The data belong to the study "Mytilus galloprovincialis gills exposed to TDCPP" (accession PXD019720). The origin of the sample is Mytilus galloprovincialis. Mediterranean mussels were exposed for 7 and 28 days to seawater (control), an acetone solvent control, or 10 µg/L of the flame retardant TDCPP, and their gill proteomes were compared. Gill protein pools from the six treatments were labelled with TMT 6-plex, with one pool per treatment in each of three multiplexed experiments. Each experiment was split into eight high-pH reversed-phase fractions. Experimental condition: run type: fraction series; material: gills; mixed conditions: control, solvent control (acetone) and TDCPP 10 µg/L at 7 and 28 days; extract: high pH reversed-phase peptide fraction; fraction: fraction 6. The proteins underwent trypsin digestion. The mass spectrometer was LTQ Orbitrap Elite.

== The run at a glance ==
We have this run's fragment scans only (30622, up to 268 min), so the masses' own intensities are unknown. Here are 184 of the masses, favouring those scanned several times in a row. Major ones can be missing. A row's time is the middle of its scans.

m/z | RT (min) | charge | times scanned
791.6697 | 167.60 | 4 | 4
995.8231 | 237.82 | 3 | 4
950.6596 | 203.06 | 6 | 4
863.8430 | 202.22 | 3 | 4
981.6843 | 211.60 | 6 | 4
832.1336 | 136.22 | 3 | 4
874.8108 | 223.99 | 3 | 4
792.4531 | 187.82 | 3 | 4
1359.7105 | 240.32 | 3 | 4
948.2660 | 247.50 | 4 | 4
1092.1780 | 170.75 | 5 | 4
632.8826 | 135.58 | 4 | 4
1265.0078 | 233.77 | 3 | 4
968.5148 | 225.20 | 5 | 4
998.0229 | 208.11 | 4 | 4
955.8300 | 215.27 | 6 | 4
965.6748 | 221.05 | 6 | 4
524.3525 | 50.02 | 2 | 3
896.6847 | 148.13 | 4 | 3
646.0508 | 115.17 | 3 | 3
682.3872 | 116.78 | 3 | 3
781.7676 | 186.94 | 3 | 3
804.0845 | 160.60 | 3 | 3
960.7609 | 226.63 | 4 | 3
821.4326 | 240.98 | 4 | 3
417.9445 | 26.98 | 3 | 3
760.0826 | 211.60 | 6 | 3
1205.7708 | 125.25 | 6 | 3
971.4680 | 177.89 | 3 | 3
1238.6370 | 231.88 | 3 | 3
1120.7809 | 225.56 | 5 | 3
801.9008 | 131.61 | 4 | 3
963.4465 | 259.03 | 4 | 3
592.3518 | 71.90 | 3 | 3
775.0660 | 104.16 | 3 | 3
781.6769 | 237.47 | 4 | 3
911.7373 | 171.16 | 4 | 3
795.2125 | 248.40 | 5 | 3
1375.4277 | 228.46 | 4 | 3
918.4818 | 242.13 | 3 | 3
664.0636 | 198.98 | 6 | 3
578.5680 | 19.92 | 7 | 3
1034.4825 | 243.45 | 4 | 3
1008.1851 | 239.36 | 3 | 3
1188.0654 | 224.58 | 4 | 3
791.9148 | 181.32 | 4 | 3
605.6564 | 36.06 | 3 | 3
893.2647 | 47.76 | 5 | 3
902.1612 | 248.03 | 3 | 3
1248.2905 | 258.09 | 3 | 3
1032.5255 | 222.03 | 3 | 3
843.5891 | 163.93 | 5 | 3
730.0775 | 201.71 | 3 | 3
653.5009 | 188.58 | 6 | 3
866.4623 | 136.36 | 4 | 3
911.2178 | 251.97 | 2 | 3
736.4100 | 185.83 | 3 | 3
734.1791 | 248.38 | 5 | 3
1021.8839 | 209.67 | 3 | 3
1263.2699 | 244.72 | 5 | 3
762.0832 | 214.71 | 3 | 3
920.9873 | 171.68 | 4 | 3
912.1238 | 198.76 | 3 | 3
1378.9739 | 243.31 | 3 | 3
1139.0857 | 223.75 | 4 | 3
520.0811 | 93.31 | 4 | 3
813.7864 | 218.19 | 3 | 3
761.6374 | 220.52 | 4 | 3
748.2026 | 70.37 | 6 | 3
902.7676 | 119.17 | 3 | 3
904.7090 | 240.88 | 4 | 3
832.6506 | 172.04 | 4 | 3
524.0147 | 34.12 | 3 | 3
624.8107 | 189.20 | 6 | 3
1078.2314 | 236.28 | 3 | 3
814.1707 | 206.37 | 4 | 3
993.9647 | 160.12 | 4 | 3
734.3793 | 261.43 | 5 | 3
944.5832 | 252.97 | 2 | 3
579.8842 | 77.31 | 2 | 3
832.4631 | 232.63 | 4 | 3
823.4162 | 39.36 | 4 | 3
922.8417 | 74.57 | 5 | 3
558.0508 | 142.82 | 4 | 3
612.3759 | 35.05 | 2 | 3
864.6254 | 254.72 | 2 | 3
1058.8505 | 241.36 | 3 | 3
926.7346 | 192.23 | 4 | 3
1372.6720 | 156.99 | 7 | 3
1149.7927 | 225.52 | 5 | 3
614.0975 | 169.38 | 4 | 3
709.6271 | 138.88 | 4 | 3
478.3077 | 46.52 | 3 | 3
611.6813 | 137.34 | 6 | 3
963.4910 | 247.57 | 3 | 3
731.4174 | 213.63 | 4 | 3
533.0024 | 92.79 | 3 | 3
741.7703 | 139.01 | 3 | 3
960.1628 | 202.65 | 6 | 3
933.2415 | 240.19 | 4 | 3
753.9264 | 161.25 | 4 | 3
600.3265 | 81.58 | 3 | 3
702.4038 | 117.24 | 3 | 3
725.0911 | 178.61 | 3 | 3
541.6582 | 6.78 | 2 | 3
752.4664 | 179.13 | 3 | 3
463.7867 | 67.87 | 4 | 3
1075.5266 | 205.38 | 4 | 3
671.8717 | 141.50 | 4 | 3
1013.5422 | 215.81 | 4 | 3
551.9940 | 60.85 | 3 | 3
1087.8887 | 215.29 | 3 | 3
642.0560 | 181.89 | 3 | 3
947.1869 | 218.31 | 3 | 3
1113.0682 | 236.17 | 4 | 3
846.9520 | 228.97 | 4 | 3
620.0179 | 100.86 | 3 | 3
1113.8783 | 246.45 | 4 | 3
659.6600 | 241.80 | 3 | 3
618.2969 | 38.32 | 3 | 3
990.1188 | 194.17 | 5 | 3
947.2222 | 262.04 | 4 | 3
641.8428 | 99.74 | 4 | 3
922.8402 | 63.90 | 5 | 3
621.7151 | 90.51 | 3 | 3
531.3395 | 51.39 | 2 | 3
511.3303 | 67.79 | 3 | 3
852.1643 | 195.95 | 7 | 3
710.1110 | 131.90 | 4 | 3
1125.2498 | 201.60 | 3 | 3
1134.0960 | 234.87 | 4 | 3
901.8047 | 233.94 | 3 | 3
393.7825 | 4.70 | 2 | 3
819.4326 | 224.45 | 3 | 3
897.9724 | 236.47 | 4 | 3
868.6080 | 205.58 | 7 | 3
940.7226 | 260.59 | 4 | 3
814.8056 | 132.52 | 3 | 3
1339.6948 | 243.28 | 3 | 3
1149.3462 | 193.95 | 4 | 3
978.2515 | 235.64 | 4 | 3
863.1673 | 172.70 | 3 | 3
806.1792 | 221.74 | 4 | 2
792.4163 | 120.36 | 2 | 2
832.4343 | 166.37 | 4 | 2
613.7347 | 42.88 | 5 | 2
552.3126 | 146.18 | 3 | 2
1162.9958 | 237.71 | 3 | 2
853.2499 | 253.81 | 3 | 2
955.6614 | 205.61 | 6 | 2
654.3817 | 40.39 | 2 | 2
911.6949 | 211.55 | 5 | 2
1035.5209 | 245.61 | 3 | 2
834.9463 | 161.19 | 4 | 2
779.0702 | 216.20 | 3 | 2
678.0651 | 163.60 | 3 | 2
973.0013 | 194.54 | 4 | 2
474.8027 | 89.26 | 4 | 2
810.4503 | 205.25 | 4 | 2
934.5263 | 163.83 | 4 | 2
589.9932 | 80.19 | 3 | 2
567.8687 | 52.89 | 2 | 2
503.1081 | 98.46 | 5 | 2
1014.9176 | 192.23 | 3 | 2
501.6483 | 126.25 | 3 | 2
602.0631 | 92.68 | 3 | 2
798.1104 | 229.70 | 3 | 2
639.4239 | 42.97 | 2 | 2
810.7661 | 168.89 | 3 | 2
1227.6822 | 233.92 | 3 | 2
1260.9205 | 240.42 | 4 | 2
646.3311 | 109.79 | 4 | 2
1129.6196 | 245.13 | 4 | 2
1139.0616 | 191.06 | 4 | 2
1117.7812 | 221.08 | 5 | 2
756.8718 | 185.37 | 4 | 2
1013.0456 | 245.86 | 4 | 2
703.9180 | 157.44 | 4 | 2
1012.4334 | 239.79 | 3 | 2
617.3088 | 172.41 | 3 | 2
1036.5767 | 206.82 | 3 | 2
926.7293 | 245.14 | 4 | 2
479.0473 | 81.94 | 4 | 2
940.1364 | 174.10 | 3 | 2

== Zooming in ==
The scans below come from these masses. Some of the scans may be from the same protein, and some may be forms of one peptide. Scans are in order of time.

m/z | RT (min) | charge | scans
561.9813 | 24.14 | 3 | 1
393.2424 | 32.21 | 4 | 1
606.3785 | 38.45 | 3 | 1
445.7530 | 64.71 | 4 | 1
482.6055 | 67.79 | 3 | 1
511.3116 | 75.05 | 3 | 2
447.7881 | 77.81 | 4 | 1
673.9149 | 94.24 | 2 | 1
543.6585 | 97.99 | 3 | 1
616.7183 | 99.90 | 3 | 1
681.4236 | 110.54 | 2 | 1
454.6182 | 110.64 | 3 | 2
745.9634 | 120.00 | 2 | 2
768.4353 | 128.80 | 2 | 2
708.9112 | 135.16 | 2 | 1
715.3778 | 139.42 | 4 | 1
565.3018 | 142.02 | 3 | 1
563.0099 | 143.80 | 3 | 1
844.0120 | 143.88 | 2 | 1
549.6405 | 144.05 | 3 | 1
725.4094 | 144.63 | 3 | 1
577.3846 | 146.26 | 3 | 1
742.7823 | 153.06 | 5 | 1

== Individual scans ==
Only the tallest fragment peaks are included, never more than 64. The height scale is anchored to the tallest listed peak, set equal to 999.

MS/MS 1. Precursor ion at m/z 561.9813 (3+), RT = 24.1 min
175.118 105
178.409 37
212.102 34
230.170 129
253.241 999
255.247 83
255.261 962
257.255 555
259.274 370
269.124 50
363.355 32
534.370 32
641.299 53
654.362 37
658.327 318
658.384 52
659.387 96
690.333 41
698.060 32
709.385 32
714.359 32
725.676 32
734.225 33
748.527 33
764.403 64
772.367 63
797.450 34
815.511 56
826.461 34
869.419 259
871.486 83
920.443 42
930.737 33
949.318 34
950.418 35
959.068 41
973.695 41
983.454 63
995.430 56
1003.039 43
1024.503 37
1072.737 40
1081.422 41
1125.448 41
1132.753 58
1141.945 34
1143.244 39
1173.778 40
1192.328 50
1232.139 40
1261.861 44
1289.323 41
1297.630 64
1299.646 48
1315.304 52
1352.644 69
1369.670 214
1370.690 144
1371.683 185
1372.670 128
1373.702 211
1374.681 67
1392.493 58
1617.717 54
Fragment ions: y1 +R (175.118), y6 (658.327), y7 +N (772.367), y8 +P (869.419), y9 +N (983.454), b4 (815.511), y6-NH3 (641.299), cleaved tag (230.170)
Peptide call: [TMT6plex]-GGK[TMT6plex]NPNPGNNTR [90%]
From: Lectin (MGAL_10B042029, A0A8B6BXA6)

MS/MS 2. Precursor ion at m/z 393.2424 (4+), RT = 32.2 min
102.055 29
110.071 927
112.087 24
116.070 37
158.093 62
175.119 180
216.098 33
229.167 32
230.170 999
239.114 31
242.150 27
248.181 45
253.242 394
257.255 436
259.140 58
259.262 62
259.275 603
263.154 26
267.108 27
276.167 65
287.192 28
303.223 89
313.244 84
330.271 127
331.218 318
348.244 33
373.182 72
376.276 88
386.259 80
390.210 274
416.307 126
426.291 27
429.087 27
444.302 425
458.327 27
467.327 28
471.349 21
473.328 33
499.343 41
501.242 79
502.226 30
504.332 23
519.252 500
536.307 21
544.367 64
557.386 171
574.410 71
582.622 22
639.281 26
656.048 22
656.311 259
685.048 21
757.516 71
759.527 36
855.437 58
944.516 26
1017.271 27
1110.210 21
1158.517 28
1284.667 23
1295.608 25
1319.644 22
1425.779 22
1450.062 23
Fragment ions: y1 +R (175.119), y2 +T (276.167), y3 +N (390.210), y4 +E (519.252), y5 +H (656.311), b1 +[TMT6plex]-T (331.218), b2 +I (444.302), b3 +I (557.386), y1-NH3 (158.093), y2-NH3 (259.140), y3-NH3 (373.182), y4-H2O (501.242), y4-NH3 (502.226), y5-NH3 (639.281), b2-H2O (426.291), a1 (303.223), a2 (416.307), int(NT) (216.098), int(HE-CO) (239.114), int(HE) (267.108), int(IK[TMT6plex]) (471.349), Imm-E (102.055), Imm-H (110.071), Imm-R-NH3 (112.087), cleaved tag (230.170)
Peptide call: [TMT6plex]-TIIK[TMT6plex]HENTR [99%]
From: Prostaglandin reductase 1 (MGAL_10B012556, A0A8B6D491)

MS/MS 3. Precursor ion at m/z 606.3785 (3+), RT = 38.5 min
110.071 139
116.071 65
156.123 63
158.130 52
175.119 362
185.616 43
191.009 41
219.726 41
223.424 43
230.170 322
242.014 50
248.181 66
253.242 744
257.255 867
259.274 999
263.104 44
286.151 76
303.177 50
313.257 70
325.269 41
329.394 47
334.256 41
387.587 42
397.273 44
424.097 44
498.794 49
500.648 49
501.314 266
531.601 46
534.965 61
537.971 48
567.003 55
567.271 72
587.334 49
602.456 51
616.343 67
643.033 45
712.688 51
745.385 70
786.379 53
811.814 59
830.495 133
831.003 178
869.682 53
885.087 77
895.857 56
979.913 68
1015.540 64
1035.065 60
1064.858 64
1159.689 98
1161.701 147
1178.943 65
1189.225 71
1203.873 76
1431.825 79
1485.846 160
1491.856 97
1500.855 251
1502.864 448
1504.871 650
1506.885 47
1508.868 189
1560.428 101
Fragment ions: y1 +R (175.119), y2 +Q (303.177), y4 +VV (501.314), y5 +D (616.343), y6 +E (745.385), y2-NH3 (286.151), cleaved tag (230.170)
Peptide call: [TMT6plex]-K[TMT6plex]K[TMT6plex]QEDVVQR [90%]
From: Spectrin alpha (MGAL_10B045158, A0A8B6D810)

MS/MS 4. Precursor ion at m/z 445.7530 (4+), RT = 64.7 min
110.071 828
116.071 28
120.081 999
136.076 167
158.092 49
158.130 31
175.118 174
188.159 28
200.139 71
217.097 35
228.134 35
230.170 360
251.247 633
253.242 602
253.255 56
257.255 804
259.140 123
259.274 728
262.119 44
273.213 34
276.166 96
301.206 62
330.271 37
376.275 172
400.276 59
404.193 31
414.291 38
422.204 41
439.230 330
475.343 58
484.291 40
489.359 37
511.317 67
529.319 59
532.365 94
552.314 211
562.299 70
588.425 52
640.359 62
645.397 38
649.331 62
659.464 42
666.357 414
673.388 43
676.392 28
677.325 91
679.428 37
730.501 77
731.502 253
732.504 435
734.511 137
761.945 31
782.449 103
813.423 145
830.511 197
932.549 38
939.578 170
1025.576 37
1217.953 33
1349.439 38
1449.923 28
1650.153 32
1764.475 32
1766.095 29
Fragment ions: y1 +R (175.118), y2 +T (276.166), y3 +Y (439.230), y4 +I (552.314), y5 +N (666.357), y6 +F (813.423), b3 +[TMT6plex]-K[TMT6plex]EN (830.511), b4 2+ +H (484.291), y1-NH3 (158.092), y2-NH3 (259.140), y3-NH3 (422.204), y5-NH3 (649.331), Imm-H (110.071), Imm-F (120.081), Imm-Y (136.076), cleaved tag (230.170)
Peptide call: [TMT6plex]-K[TMT6plex]ENHFNIYTR [99%]
From: Filamin (MGAL_10B076693, A0A8B6H907)

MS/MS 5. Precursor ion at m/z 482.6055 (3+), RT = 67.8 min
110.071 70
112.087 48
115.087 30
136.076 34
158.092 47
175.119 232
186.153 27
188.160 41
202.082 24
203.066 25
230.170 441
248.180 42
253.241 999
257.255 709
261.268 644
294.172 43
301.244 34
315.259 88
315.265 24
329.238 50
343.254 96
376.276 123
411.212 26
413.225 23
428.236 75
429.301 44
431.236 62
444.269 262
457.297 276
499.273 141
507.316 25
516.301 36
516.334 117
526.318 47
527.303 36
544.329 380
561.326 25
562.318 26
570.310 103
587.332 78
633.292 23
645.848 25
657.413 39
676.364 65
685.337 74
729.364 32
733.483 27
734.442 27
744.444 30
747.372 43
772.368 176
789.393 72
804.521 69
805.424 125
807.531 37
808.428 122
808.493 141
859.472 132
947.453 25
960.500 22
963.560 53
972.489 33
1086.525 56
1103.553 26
Fragment ions: y1 +R (175.119), y4 +ANR (516.301), y5 +A (587.332), y5 2+ (294.172), y7 +SD (789.393), y10 +NSL (1103.553), b1 +[TMT6plex]-L (343.254), b2 +N (457.297), b3 +S (544.329), b4 +L (657.413), b5 +S (744.444), b6 +D (859.472), y1-NH3 (158.092), y3-NH3 (428.236), y4-NH3 (499.273), y5-NH3 (570.310), y6-NH3 (685.337), y7-NH3 (772.368), y9-NH3 (972.489), y10-NH3 (1086.525), b3-H2O (526.318), b3-NH3 (527.303), a1 (315.259), a2 (429.301), a3 (516.334), int(AANR) (413.225), Imm-R-NH3 (112.087), cleaved tag (230.170)
Peptide call: [TMT6plex]-LNSLSDAANRR [99%]
From: Spectrin alpha (MGAL_10B045158, A0A8B6D810)

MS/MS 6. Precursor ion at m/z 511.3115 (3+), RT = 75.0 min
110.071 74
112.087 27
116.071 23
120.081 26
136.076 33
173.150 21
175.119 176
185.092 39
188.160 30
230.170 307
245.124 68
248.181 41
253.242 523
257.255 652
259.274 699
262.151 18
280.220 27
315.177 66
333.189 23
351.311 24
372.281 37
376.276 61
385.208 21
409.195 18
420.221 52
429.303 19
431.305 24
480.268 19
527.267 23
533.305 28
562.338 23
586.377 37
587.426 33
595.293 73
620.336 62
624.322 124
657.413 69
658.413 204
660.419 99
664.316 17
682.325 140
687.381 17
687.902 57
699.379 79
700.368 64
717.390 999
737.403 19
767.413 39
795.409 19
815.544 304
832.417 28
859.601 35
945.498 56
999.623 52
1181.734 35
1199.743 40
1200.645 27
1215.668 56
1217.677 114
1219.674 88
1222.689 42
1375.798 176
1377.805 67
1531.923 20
Fragment ions: y1 +R (175.119), y2 +S (262.151), y3 +A (333.189), y4 +S (420.221), y5 +L (533.305), y6 +S (620.336), y7 +P (717.390), y8 +D (832.417), y9 +L (945.498), b1 +[TMT6plex]-K[TMT6plex] (587.426), b3 +LD (815.544), b5 +PS (999.623), b7 +LS (1199.743), y2-NH3 (245.124), y3-H2O (315.177), y7-H2O (699.379), y7-NH3 (700.368), b7-H2O (1181.734), precursor (1531.923), int(PSLS) (385.208), Imm-R-NH3 (112.087), cleaved tag (230.170)
Peptide call: [TMT6plex]-K[TMT6plex]LDPSLSASR [99%]
From: Spectrin alpha (MGAL_10B045158, A0A8B6D810)

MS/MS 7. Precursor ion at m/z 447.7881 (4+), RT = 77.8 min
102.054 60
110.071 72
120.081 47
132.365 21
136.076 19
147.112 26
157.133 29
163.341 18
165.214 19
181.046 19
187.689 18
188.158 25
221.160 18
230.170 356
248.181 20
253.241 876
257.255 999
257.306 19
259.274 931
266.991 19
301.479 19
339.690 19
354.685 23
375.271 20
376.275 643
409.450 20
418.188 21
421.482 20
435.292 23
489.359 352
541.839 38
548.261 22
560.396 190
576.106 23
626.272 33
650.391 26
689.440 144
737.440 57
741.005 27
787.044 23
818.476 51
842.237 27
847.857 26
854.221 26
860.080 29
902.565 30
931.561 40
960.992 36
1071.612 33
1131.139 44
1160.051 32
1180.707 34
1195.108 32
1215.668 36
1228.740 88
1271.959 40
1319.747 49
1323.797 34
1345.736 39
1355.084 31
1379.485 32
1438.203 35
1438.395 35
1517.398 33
Fragment ions: y1 +K[TMT6plex] (376.275), y2 +L (489.359), y3 +A (560.396), y4 +E (689.440), y5 +E (818.476), y6 +L (931.561), b6 (1228.740), b7 2+ +A (650.391), b5-NH3 2+ (541.839), Imm-E (102.054), cleaved tag (230.170)
Peptide call: [TMT6plex]-K[TMT6plex]NRLEEALK[TMT6plex] [99%]
From: Spectrin alpha (MGAL_10B045158, A0A8B6D810)

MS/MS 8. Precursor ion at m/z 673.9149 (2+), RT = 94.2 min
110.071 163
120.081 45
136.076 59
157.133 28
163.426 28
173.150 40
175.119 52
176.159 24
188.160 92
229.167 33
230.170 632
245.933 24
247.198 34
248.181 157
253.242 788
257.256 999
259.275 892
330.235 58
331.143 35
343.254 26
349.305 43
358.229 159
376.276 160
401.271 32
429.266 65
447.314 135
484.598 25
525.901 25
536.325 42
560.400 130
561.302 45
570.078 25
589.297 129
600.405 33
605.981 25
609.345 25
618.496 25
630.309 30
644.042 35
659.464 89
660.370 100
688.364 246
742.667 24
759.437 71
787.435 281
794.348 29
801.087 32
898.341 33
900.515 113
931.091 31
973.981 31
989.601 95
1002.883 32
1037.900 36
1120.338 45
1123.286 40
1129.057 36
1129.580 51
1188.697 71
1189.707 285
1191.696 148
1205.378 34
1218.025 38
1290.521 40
Fragment ions: y1 +K[TMT6plex] (376.276), y2 +A (447.314), y3 +L (560.400), y4 +V (659.464), y4 2+ (330.235), y7 +AC[Carbamidomethyl]V (989.601), b1 +[TMT6plex]-Q (358.229), b2 +A (429.266), b3 +C[Carbamidomethyl] (589.297), b4 +V (688.364), b5 +V (787.435), b6 +L (900.515), a2 (401.271), a3 (561.302), a4 (660.370), a5 (759.437), int(AC[Carbamidomethyl]V) (331.143), cleaved tag (230.170)
Peptide call: [TMT6plex]-QAC[Carbamidomethyl]VVLAK[TMT6plex] [99%]
From: Charged multivesicular body protein 2B (MGAL_10B049347, A0A8B6FD85)

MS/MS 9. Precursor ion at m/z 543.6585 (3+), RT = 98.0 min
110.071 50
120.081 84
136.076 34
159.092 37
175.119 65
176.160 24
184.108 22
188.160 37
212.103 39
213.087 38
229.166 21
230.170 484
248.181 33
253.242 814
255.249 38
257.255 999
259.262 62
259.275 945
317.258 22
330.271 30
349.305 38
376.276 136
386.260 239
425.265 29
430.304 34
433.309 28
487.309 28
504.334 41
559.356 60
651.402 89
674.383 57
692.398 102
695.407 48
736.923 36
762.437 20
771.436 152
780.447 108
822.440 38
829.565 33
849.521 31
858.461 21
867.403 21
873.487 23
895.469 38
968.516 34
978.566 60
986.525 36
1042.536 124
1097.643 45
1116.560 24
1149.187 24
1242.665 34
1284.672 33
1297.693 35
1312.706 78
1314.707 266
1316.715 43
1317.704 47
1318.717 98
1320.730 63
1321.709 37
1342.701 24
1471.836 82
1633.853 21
Fragment ions: y1 +K[TMT6plex] (376.276), y2 +Q (504.334), y3 +F (651.402), y4 +E (780.447), y5 +D (895.469), y6 +F (1042.536), b3 +[TMT6plex]-K[TMT6plex]FD (849.521), b3 2+ (425.265), b4 +E (978.566), y2-NH3 (487.309), y4-H2O (762.437), Imm-F (120.081), cleaved tag (230.170)
Peptide call: [TMT6plex]-K[TMT6plex]FDEFQK[TMT6plex] [90%]
From: Spectrin alpha (MGAL_10B045158, A0A8B6D810)

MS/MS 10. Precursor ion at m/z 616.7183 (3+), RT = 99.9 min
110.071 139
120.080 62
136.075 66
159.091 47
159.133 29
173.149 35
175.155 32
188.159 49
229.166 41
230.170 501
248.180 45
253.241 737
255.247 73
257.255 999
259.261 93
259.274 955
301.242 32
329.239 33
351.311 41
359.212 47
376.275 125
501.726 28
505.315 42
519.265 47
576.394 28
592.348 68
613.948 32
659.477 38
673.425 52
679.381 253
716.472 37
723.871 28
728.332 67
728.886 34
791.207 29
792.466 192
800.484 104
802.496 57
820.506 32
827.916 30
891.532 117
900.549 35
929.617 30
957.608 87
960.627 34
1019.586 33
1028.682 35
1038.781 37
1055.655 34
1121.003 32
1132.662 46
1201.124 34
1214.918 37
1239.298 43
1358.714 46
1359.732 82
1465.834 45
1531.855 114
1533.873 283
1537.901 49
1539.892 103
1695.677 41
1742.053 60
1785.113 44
Fragment ions: y1 +K[TMT6plex] (376.275), y2 +E (505.315), y3 +S (592.348), y4 +S (679.381), y5 +L (792.466), y6 +V (891.532), y7 +Q (1019.586), y8 +L (1132.662), b1 +[TMT6plex]-E (359.212), b2 +K[TMT6plex] (716.472), b4 +LQ (957.608), a4 (929.617), cleaved tag (230.170)
Peptide call: [TMT6plex]-EK[TMT6plex]LQVLSSEK[TMT6plex] [99%]
From: Spectrin alpha (MGAL_10B045158, A0A8B6D810)

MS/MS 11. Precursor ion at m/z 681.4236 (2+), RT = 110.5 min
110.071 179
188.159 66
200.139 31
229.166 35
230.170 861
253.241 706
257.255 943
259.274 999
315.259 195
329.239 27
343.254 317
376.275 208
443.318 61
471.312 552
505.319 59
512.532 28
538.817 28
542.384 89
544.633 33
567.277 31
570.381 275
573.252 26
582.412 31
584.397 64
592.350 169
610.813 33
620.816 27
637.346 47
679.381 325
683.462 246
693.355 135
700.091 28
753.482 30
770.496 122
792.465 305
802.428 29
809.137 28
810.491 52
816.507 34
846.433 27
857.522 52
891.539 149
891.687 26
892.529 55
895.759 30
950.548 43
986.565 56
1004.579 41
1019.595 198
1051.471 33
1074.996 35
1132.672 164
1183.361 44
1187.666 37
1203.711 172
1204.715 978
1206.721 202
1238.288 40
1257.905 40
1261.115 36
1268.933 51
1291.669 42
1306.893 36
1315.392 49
Against scan 10, the neutral mass is about 486.30 Da lighter. Recurring here: scan 10's y1, y2, y3, y4, y5, y6 and y7. Moved by the same mass: that scan's b4 to 471.312 (b2 here).
Fragment ions: y1 +K[TMT6plex] (376.275), y2 +E (505.319), y3 +S (592.350), y4 +S (679.381), y5 +L (792.465), y6 +V (891.539), y7 +Q (1019.595), b1 +[TMT6plex]-L (343.254), b2 +Q (471.312), b3 +V (570.381), b4 +L (683.462), b5 +S (770.496), b6 +S (857.522), b7 +E (986.565), a1 (315.259), a2 (443.318), a3 (542.384), cleaved tag (230.170)
Peptide call: [TMT6plex]-LQVLSSEK[TMT6plex] [99%]
From: Spectrin alpha (MGAL_10B045158, A0A8B6D810)

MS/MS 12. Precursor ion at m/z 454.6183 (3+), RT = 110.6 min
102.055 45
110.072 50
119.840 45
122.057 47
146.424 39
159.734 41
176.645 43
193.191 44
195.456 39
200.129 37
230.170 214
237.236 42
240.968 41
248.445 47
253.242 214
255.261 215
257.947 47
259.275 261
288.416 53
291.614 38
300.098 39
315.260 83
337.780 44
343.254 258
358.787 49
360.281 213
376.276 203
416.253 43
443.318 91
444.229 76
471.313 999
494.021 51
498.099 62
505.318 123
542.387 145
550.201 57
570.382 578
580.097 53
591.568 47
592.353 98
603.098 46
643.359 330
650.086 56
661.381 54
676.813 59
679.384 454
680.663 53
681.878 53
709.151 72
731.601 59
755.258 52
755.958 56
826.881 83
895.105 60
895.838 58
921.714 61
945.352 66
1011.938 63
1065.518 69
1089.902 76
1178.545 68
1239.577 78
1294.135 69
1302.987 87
The same neutral mass as scan 11, at another charge and at about the same time. Recurring here: that scan's b1, b2, b3, y1, y2, y3 and y4.
Fragment ions: y1 +K[TMT6plex] (376.276), y2 +E (505.318), y3 +S (592.353), y4 +S (679.384), b1 +[TMT6plex]-L (343.254), b2 +Q (471.313), b3 +V (570.382), a1 (315.260), a2 (443.318), a3 (542.387), Imm-E (102.055), cleaved tag (230.170)
Peptide call: [TMT6plex]-LQVLSSEK[TMT6plex] [99%]
From: Spectrin alpha (MGAL_10B045158, A0A8B6D810)

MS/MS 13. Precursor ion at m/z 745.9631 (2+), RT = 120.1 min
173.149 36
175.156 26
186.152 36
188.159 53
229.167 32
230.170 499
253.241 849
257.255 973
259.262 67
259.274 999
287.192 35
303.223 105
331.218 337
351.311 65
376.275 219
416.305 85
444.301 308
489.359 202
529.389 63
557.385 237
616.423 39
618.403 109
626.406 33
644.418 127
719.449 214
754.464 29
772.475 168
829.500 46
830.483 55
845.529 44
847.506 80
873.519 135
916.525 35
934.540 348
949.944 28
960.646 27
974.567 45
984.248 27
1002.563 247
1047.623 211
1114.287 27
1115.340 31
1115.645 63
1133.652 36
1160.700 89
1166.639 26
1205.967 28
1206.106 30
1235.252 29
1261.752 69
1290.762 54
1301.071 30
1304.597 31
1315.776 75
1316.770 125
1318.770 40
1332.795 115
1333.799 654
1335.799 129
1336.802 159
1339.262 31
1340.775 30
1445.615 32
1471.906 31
Fragment ions: y1 +K[TMT6plex] (376.275), y2 +L (489.359), y3 +E (618.403), y4 +T (719.449), y5 +Q (847.506), y6 +S (934.540), y7 +L (1047.623), y8 +L (1160.700), b1 +[TMT6plex]-T (331.218), b2 +L (444.301), b3 +L (557.385), b4 +S (644.418), b5 +Q (772.475), b6 +T (873.519), b7 +E (1002.563), b8 +L (1115.645), y5-H2O (829.500), y5-NH3 (830.483), y6-H2O (916.525), b4-H2O (626.406), b5-H2O (754.464), a1 (303.223), a2 (416.305), a3 (529.389), a4 (616.423), a6 (845.529), a7 (974.567), cleaved tag (230.170)
Peptide call: [TMT6plex]-TLLSQTELK[TMT6plex] [99%]
From: Spectrin alpha (MGAL_10B045158, A0A8B6D810)

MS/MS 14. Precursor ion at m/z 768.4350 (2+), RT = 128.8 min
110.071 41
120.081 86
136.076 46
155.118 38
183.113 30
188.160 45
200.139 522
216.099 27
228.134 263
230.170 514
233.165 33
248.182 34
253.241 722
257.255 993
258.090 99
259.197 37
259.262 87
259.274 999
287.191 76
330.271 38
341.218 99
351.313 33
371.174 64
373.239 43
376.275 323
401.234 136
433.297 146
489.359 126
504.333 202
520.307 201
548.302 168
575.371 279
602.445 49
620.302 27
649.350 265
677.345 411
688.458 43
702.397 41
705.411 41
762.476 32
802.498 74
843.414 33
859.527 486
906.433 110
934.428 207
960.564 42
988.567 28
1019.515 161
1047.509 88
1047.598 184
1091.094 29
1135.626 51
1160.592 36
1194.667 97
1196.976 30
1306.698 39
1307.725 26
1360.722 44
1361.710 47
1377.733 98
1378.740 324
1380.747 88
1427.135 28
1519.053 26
Fragment ions: y1 +K[TMT6plex] (376.275), y2 +L (489.359), y3 +I (602.445), y4 +C[Carbamidomethyl] (762.476), y5 +P (859.527), y6 +E (988.567), y7 +F (1135.626), b1 +[TMT6plex]-G (287.191), b2 +N (401.234), b3 +F (548.302), b4 +E (677.345), b6 +PC[Carbamidomethyl] (934.428), b7 +I (1047.509), b8 +L (1160.592), a1 (259.197), a2 (373.239), a3 (520.307), a4 (649.350), a6 (906.433), a7 (1019.515), int(PC[Carbamidomethyl]I) (371.174), Imm-F (120.081), cleaved tag (230.170)
Peptide call: [TMT6plex]-GNFEPC[Carbamidomethyl]ILK[TMT6plex] [99%]
From: Filamin (MGAL_10B076693, A0A8B6H907)

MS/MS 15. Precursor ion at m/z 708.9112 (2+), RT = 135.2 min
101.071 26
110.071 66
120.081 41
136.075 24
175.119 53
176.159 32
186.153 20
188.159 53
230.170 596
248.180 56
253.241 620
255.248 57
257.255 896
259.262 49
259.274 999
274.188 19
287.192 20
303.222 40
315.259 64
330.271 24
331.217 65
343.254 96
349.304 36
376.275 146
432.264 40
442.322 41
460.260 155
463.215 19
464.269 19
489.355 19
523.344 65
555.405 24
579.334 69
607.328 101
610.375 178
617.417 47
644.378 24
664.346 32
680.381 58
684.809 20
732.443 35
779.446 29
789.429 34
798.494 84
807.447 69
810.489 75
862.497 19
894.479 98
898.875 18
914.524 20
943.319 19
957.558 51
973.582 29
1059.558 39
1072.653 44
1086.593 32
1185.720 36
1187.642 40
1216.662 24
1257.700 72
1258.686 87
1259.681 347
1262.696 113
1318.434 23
Fragment ions: y1 +K[TMT6plex] (376.275), y2 +F (523.344), y3 +S (610.375), y5 +TV (810.489), y6 +F (957.558), y7 +E (1086.593), b1 +[TMT6plex]-T (331.217), b2 +E (460.260), b3 +F (607.328), b5 +TV (807.447), b6 +S (894.479), b5-H2O (789.429), a1 (303.222), a2 (432.264), a3 (579.334), a5 (779.446), Imm-F (120.081), cleaved tag (230.170)
Peptide call: [TMT6plex]-TEFTVSFK[TMT6plex] [99%]
From: Filamin (MGAL_10B076693, A0A8B6H907)

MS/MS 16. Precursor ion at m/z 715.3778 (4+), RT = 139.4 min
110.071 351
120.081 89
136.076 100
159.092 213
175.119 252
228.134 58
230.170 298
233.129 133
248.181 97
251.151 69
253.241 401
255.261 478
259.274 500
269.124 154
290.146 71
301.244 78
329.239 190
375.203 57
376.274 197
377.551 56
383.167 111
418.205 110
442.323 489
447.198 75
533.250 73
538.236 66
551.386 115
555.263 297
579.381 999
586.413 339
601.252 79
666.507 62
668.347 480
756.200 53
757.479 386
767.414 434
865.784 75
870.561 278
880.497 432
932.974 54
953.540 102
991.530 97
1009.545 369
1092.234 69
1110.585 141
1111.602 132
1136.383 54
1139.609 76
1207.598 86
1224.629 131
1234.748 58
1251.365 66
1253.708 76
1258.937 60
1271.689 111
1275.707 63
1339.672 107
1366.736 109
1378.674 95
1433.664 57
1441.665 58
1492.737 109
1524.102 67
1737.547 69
Fragment ions: y1 +R (175.119), y2 +D (290.146), y3 +Q (418.205), y4 +H (555.263), y5 +L (668.347), y6 +V (767.414), y7 +L (880.497), y8 +E (1009.545), y9 +T (1110.585), y10 +N (1224.629), y13 +PGN (1492.737), b1 +[TMT6plex]-V (329.239), b2 +I (442.323), b3 +H (579.381), b7 (953.540), b8 +W (1139.609), b10 +LN (1366.736), y4-NH3 (538.236), y6-H2O 2+ (375.203), y8-H2O (991.530), y10-NH3 (1207.598), y12-NH3 (1378.674), a1 (301.244), a3 (551.386), int(LN) (228.134), int(IH) (251.151), int(NPG) (269.124), int(NPGN) (383.167), Imm-H (110.071), Imm-Y (136.076), Imm-W (159.092), cleaved tag (230.170)
Peptide call: [TMT6plex]-VIHPYGGWLNPGNNTELVLHQDR [99%]
From: Lectin (MGAL_10B042029, A0A8B6BXA6)

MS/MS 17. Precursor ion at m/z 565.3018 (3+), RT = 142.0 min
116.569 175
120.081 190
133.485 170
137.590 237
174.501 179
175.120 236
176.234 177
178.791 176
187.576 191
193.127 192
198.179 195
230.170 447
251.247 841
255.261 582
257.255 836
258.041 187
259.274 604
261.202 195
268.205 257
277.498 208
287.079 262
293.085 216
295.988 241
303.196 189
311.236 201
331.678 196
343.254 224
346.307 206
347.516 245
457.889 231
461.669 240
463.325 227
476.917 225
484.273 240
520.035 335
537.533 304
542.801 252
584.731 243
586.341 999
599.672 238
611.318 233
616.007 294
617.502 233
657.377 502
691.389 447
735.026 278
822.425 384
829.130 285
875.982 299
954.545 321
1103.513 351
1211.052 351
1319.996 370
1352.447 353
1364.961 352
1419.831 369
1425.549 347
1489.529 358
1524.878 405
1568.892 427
Fragment ions: y1 +R (175.120), y5 (691.389), y6 +M (822.425), b1 +[TMT6plex]-L (343.254), b3 +NE (586.341), b4 +A (657.377), Imm-F (120.081), cleaved tag (230.170)
Peptide call: [TMT6plex]-LNEANTMQQFLR [98%]
From: Spectrin alpha (MGAL_10B045158, A0A8B6D810)

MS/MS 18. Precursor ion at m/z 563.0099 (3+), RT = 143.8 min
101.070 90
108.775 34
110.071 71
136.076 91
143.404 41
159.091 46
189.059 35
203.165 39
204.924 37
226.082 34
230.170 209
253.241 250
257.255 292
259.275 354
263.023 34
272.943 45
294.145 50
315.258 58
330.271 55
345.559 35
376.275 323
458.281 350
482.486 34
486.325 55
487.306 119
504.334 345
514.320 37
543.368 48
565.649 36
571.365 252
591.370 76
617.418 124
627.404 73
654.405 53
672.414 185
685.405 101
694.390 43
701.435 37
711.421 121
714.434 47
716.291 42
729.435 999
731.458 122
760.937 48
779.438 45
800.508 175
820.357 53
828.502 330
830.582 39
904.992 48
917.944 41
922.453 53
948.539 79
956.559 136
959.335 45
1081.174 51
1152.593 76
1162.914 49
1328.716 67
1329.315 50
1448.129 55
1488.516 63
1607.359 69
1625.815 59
Fragment ions: y1 +K[TMT6plex] (376.275), y2 +Q (504.334), y3 +L (617.418), y4 +N (731.458), b2 +[TMT6plex]-LD (458.281), b3 +L (571.365), b4 +T (672.414), b5 +G (729.435), b6 +V (828.502), b7 +Q (956.559), y2-H2O (486.325), y2-NH3 (487.306), y4-NH3 (714.434), b4-H2O (654.405), b5-H2O (711.421), a1 (315.258), a3 (543.368), a5 (701.435), a6 (800.508), Imm-Q (101.070), cleaved tag (230.170)
Peptide call: [TMT6plex]-LDLTGVQNLQK[TMT6plex] [99%]
From: Spectrin alpha (MGAL_10B045158, A0A8B6D810)

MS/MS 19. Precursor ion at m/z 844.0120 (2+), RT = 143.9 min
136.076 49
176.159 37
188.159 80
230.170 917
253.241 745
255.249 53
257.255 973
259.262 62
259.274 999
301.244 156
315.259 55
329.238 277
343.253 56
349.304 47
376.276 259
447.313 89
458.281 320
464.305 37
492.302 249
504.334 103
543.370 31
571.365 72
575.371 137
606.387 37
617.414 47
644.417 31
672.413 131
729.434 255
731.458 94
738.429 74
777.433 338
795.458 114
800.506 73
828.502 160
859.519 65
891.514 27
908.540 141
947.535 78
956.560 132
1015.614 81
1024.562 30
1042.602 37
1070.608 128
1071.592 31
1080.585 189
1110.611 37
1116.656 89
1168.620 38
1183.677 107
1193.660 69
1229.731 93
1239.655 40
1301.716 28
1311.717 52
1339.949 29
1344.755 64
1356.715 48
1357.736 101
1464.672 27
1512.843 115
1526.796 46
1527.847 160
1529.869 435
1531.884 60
Same neutral mass as scan 18, in a different charge state and at about the same time. The peaks in common include that scan's b4, b5, b6, b7, y1, y2, y3 and y4.
Fragment ions: y1 +K[TMT6plex] (376.276), y2 +Q (504.334), y3 +L (617.414), y4 +N (731.458), y5 +Q (859.519), y7 +GV (1015.614), y8 +T (1116.656), y9 +L (1229.731), y10 +D (1344.755), b1 +[TMT6plex]-L (343.253), b2 +D (458.281), b3 +L (571.365), b4 +T (672.413), b5 +G (729.434), b6 +V (828.502), b7 +Q (956.560), b8 +N (1070.608), b9 +L (1183.677), a1 (315.259), a3 (543.370), a4 (644.417), a6 (800.506), a8 (1042.602), cleaved tag (230.170)
Peptide call: [TMT6plex]-LDLTGVQNLQK[TMT6plex] [99%]
From: Spectrin alpha (MGAL_10B045158, A0A8B6D810)
Apparently also in the isolation window: [TMT6plex]-VYIGDLGYGAAK[TMT6plex]/2 at m/z 842.99, with y2 (447.313), b2 (492.302), y4 (575.371), y5 (738.429), b5 (777.433), y6 (795.458), y7 (908.540), b7 (947.535), y9 (1080.585)

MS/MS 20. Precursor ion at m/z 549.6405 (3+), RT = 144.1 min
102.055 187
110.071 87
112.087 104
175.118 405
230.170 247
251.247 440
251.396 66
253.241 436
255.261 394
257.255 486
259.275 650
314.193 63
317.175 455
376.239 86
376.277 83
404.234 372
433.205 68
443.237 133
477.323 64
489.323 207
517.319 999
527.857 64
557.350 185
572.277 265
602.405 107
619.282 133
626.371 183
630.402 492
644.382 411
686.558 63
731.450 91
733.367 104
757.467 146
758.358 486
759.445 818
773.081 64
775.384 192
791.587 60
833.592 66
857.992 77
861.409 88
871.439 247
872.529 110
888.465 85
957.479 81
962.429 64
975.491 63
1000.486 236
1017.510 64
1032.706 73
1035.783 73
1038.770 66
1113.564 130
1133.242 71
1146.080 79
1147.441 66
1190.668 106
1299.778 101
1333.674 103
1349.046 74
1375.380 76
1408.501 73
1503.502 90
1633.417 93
Fragment ions: y1 +R (175.118), y5 (775.384), y6 +L (888.465), y7 +E (1017.510), b2 +[TMT6plex]-SS (404.234), b3 +L (517.319), b4 +L (630.402), b5 +E (759.445), b6 +L (872.529), y2-NH3 (314.193), y3-NH3 (443.237), y4-NH3 (572.277), y5-NH3 (758.358), y6-NH3 (871.439), y7-NH3 (1000.486), y8-NH3 (1113.564), a2 (376.239), a3 (489.323), a4 (602.405), a5 (731.450), Imm-E (102.055), Imm-R-NH3 (112.087), cleaved tag (230.170)
Peptide call: [TMT6plex]-SSLLELWEERR [99%]
From: Spectrin alpha (MGAL_10B045158, A0A8B6D810)

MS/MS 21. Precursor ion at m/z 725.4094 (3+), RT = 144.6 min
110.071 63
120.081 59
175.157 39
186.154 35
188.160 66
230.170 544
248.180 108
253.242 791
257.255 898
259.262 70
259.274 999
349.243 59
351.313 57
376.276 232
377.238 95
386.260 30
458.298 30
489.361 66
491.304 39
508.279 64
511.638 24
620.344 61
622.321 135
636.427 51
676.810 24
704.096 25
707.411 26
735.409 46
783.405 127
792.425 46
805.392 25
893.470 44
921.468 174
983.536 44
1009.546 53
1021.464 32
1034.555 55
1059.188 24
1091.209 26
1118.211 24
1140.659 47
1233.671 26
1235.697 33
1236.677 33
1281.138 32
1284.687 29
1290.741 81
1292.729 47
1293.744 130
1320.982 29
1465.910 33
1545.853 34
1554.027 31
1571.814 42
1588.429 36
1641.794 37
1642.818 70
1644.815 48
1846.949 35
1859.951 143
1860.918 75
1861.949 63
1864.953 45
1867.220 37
Fragment ions: y1 +K[TMT6plex] (376.276), y2 +D (491.304), y3 +E (620.344), y4 +Y (783.405), y5 +K[TMT6plex] (1140.659), b1 +[TMT6plex]-F (377.238), b2 +M (508.279), b3 +N (622.321), b4 +L (735.409), b5 +G (792.425), b6 +E (921.468), b7 +I (1034.555), a1 (349.243), a4 (707.411), a6 (893.470), Imm-F (120.081), cleaved tag (230.170)
Peptide call: [TMT6plex]-FMNLGEIK[TMT6plex]YEDK[TMT6plex] [99%]
From: Lupus La protein (MGAL_10B084019, A0A8B6G660)

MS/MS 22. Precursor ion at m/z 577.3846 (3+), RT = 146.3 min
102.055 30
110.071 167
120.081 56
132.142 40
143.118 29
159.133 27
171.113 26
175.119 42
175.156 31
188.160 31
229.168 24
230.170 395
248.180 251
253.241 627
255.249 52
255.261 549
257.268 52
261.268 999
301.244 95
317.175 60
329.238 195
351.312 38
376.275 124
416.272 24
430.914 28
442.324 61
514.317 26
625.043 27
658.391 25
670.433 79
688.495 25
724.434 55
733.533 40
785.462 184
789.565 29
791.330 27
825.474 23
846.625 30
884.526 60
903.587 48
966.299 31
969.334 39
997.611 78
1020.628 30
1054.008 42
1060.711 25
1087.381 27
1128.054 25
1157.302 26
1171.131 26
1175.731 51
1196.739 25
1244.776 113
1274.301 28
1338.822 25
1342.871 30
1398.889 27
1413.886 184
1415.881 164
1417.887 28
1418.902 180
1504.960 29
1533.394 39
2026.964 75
Fragment ions: y1 +K[TMT6plex] (376.275), y2 +K[TMT6plex] (733.533), y3 +L (846.625), y5 +DV (1060.711), y6 +D (1175.731), b1 +[TMT6plex]-V (329.238), b2 +I (442.324), b4 +LD (670.433), b5 +D (785.462), b6 +V (884.526), b7 +L (997.611), a1 (301.244), cleaved tag (230.170)
Peptide call: [TMT6plex]-VILDDVLK[TMT6plex]K[TMT6plex] [99%]
From: Prostaglandin reductase 1 (MGAL_10B012556, A0A8B6D491)

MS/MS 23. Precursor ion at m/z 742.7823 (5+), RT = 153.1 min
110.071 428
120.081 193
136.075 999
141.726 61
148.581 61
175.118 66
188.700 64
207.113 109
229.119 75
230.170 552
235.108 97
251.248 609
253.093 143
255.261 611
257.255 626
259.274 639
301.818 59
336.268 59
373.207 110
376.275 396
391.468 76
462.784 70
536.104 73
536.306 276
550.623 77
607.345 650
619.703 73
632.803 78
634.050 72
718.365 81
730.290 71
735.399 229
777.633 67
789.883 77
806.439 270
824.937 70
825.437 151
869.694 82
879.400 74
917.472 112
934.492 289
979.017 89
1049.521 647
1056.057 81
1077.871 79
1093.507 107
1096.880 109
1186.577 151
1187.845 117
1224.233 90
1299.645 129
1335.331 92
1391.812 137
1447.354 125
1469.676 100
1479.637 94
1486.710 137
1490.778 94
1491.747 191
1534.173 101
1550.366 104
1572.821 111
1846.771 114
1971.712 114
Fragment ions: y1 +K[TMT6plex] (376.275), y2 +C[Carbamidomethyl] (536.306), y3 +A (607.345), y4 +Q (735.399), y5 +A (806.439), y6 +Q (934.492), y7 +D (1049.521), y8 +H (1186.577), y9 +L (1299.645), b4 2+ (462.784), b10 2+ (824.937), y4-NH3 (718.365), y6-NH3 (917.472), int(FS-CO) (207.113), int(DL) (229.119), int(FS) (235.108), int(HD) (253.093), Imm-H (110.071), Imm-F (120.081), Imm-Y (136.075), cleaved tag (230.170)
Peptide call: [TMT6plex]-K[TMT6plex]HEAFFSDLDAYGSVVEGLHDQAQAC[Carbamidomethyl]K[TMT6plex] [90%]
From: Spectrin alpha (MGAL_10B045158, A0A8B6D810)

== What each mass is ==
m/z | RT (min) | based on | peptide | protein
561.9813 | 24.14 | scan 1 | [TMT6plex]-GGK[TMT6plex]NPNPGNNTR | Lectin (A0A8B6BXA6)
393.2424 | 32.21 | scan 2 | [TMT6plex]-TIIK[TMT6plex]HENTR | Prostaglandin reductase 1 (A0A8B6D491)
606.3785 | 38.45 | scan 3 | [TMT6plex]-K[TMT6plex]K[TMT6plex]QEDVVQR | Spectrin alpha (A0A8B6D810)
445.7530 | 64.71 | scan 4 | [TMT6plex]-K[TMT6plex]ENHFNIYTR | Filamin (A0A8B6H907)
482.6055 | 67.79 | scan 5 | [TMT6plex]-LNSLSDAANRR | Spectrin alpha (A0A8B6D810)
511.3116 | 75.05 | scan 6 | [TMT6plex]-K[TMT6plex]LDPSLSASR | Spectrin alpha (A0A8B6D810)
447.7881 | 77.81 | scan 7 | [TMT6plex]-K[TMT6plex]NRLEEALK[TMT6plex] | Spectrin alpha (A0A8B6D810)
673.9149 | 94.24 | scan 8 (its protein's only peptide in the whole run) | [TMT6plex]-QAC[Carbamidomethyl]VVLAK[TMT6plex] | Charged multivesicular body protein 2B (A0A8B6FD85) (rests on one peptide)
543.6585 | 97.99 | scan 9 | [TMT6plex]-K[TMT6plex]FDEFQK[TMT6plex] | Spectrin alpha (A0A8B6D810)
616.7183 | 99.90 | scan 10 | [TMT6plex]-EK[TMT6plex]LQVLSSEK[TMT6plex] | Spectrin alpha (A0A8B6D810)
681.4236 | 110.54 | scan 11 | [TMT6plex]-LQVLSSEK[TMT6plex] | Spectrin alpha (A0A8B6D810)
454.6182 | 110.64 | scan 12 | [TMT6plex]-LQVLSSEK[TMT6plex] | Spectrin alpha (A0A8B6D810)
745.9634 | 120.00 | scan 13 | [TMT6plex]-TLLSQTELK[TMT6plex] | Spectrin alpha (A0A8B6D810)
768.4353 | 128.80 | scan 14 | [TMT6plex]-GNFEPC[Carbamidomethyl]ILK[TMT6plex] | Filamin (A0A8B6H907)
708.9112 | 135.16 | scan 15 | [TMT6plex]-TEFTVSFK[TMT6plex] | Filamin (A0A8B6H907)
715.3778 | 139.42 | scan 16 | [TMT6plex]-VIHPYGGWLNPGNNTELVLHQDR | Lectin (A0A8B6BXA6)
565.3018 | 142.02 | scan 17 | [TMT6plex]-LNEANTMQQFLR | Spectrin alpha (A0A8B6D810)
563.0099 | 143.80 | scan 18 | [TMT6plex]-LDLTGVQNLQK[TMT6plex] | Spectrin alpha (A0A8B6D810)
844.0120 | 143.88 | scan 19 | [TMT6plex]-LDLTGVQNLQK[TMT6plex] | Spectrin alpha (A0A8B6D810)
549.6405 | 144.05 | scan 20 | [TMT6plex]-SSLLELWEERR | Spectrin alpha (A0A8B6D810)
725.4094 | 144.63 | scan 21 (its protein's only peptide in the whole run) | [TMT6plex]-FMNLGEIK[TMT6plex]YEDK[TMT6plex] | Lupus La protein (A0A8B6G660) (rests on one peptide)
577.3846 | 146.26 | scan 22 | [TMT6plex]-VILDDVLK[TMT6plex]K[TMT6plex] | Prostaglandin reductase 1 (A0A8B6D491)
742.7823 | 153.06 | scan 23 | [TMT6plex]-K[TMT6plex]HEAFFSDLDAYGSVVEGLHDQAQAC[Carbamidomethyl]K[TMT6plex] | Spectrin alpha (A0A8B6D810)

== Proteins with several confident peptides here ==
- Scans 1 and 16: 2 peptides of Lectin (MGAL_10B042029, A0A8B6BXA6). These scans cover residues 62-84 and 111-122 of its 286 residues.
- Scans 2 and 22: 2 peptides of Prostaglandin reductase 1 (MGAL_10B012556, A0A8B6D491). These scans cover residues 95-103 and 194-202 of its 336 residues.
- Scans 3, 5, 6, 7, 9, 10, 11, 12, 13, 17, 18, 19, 20 and 23: 12 peptides of Spectrin alpha (MGAL_10B045158, A0A8B6D810). These scans cover residues 193-199, 443-463, 665-673, 717-727, 766-774, 786-794, 940-966, 1038-1047, 1717-1728 and 1915-1925 of its 2423 residues.
- Scans 4, 14 and 15: 3 peptides of Filamin (MGAL_10B076693, A0A8B6H907). These scans cover residues 204-212, 469-478 and 820-827 of its 855 residues.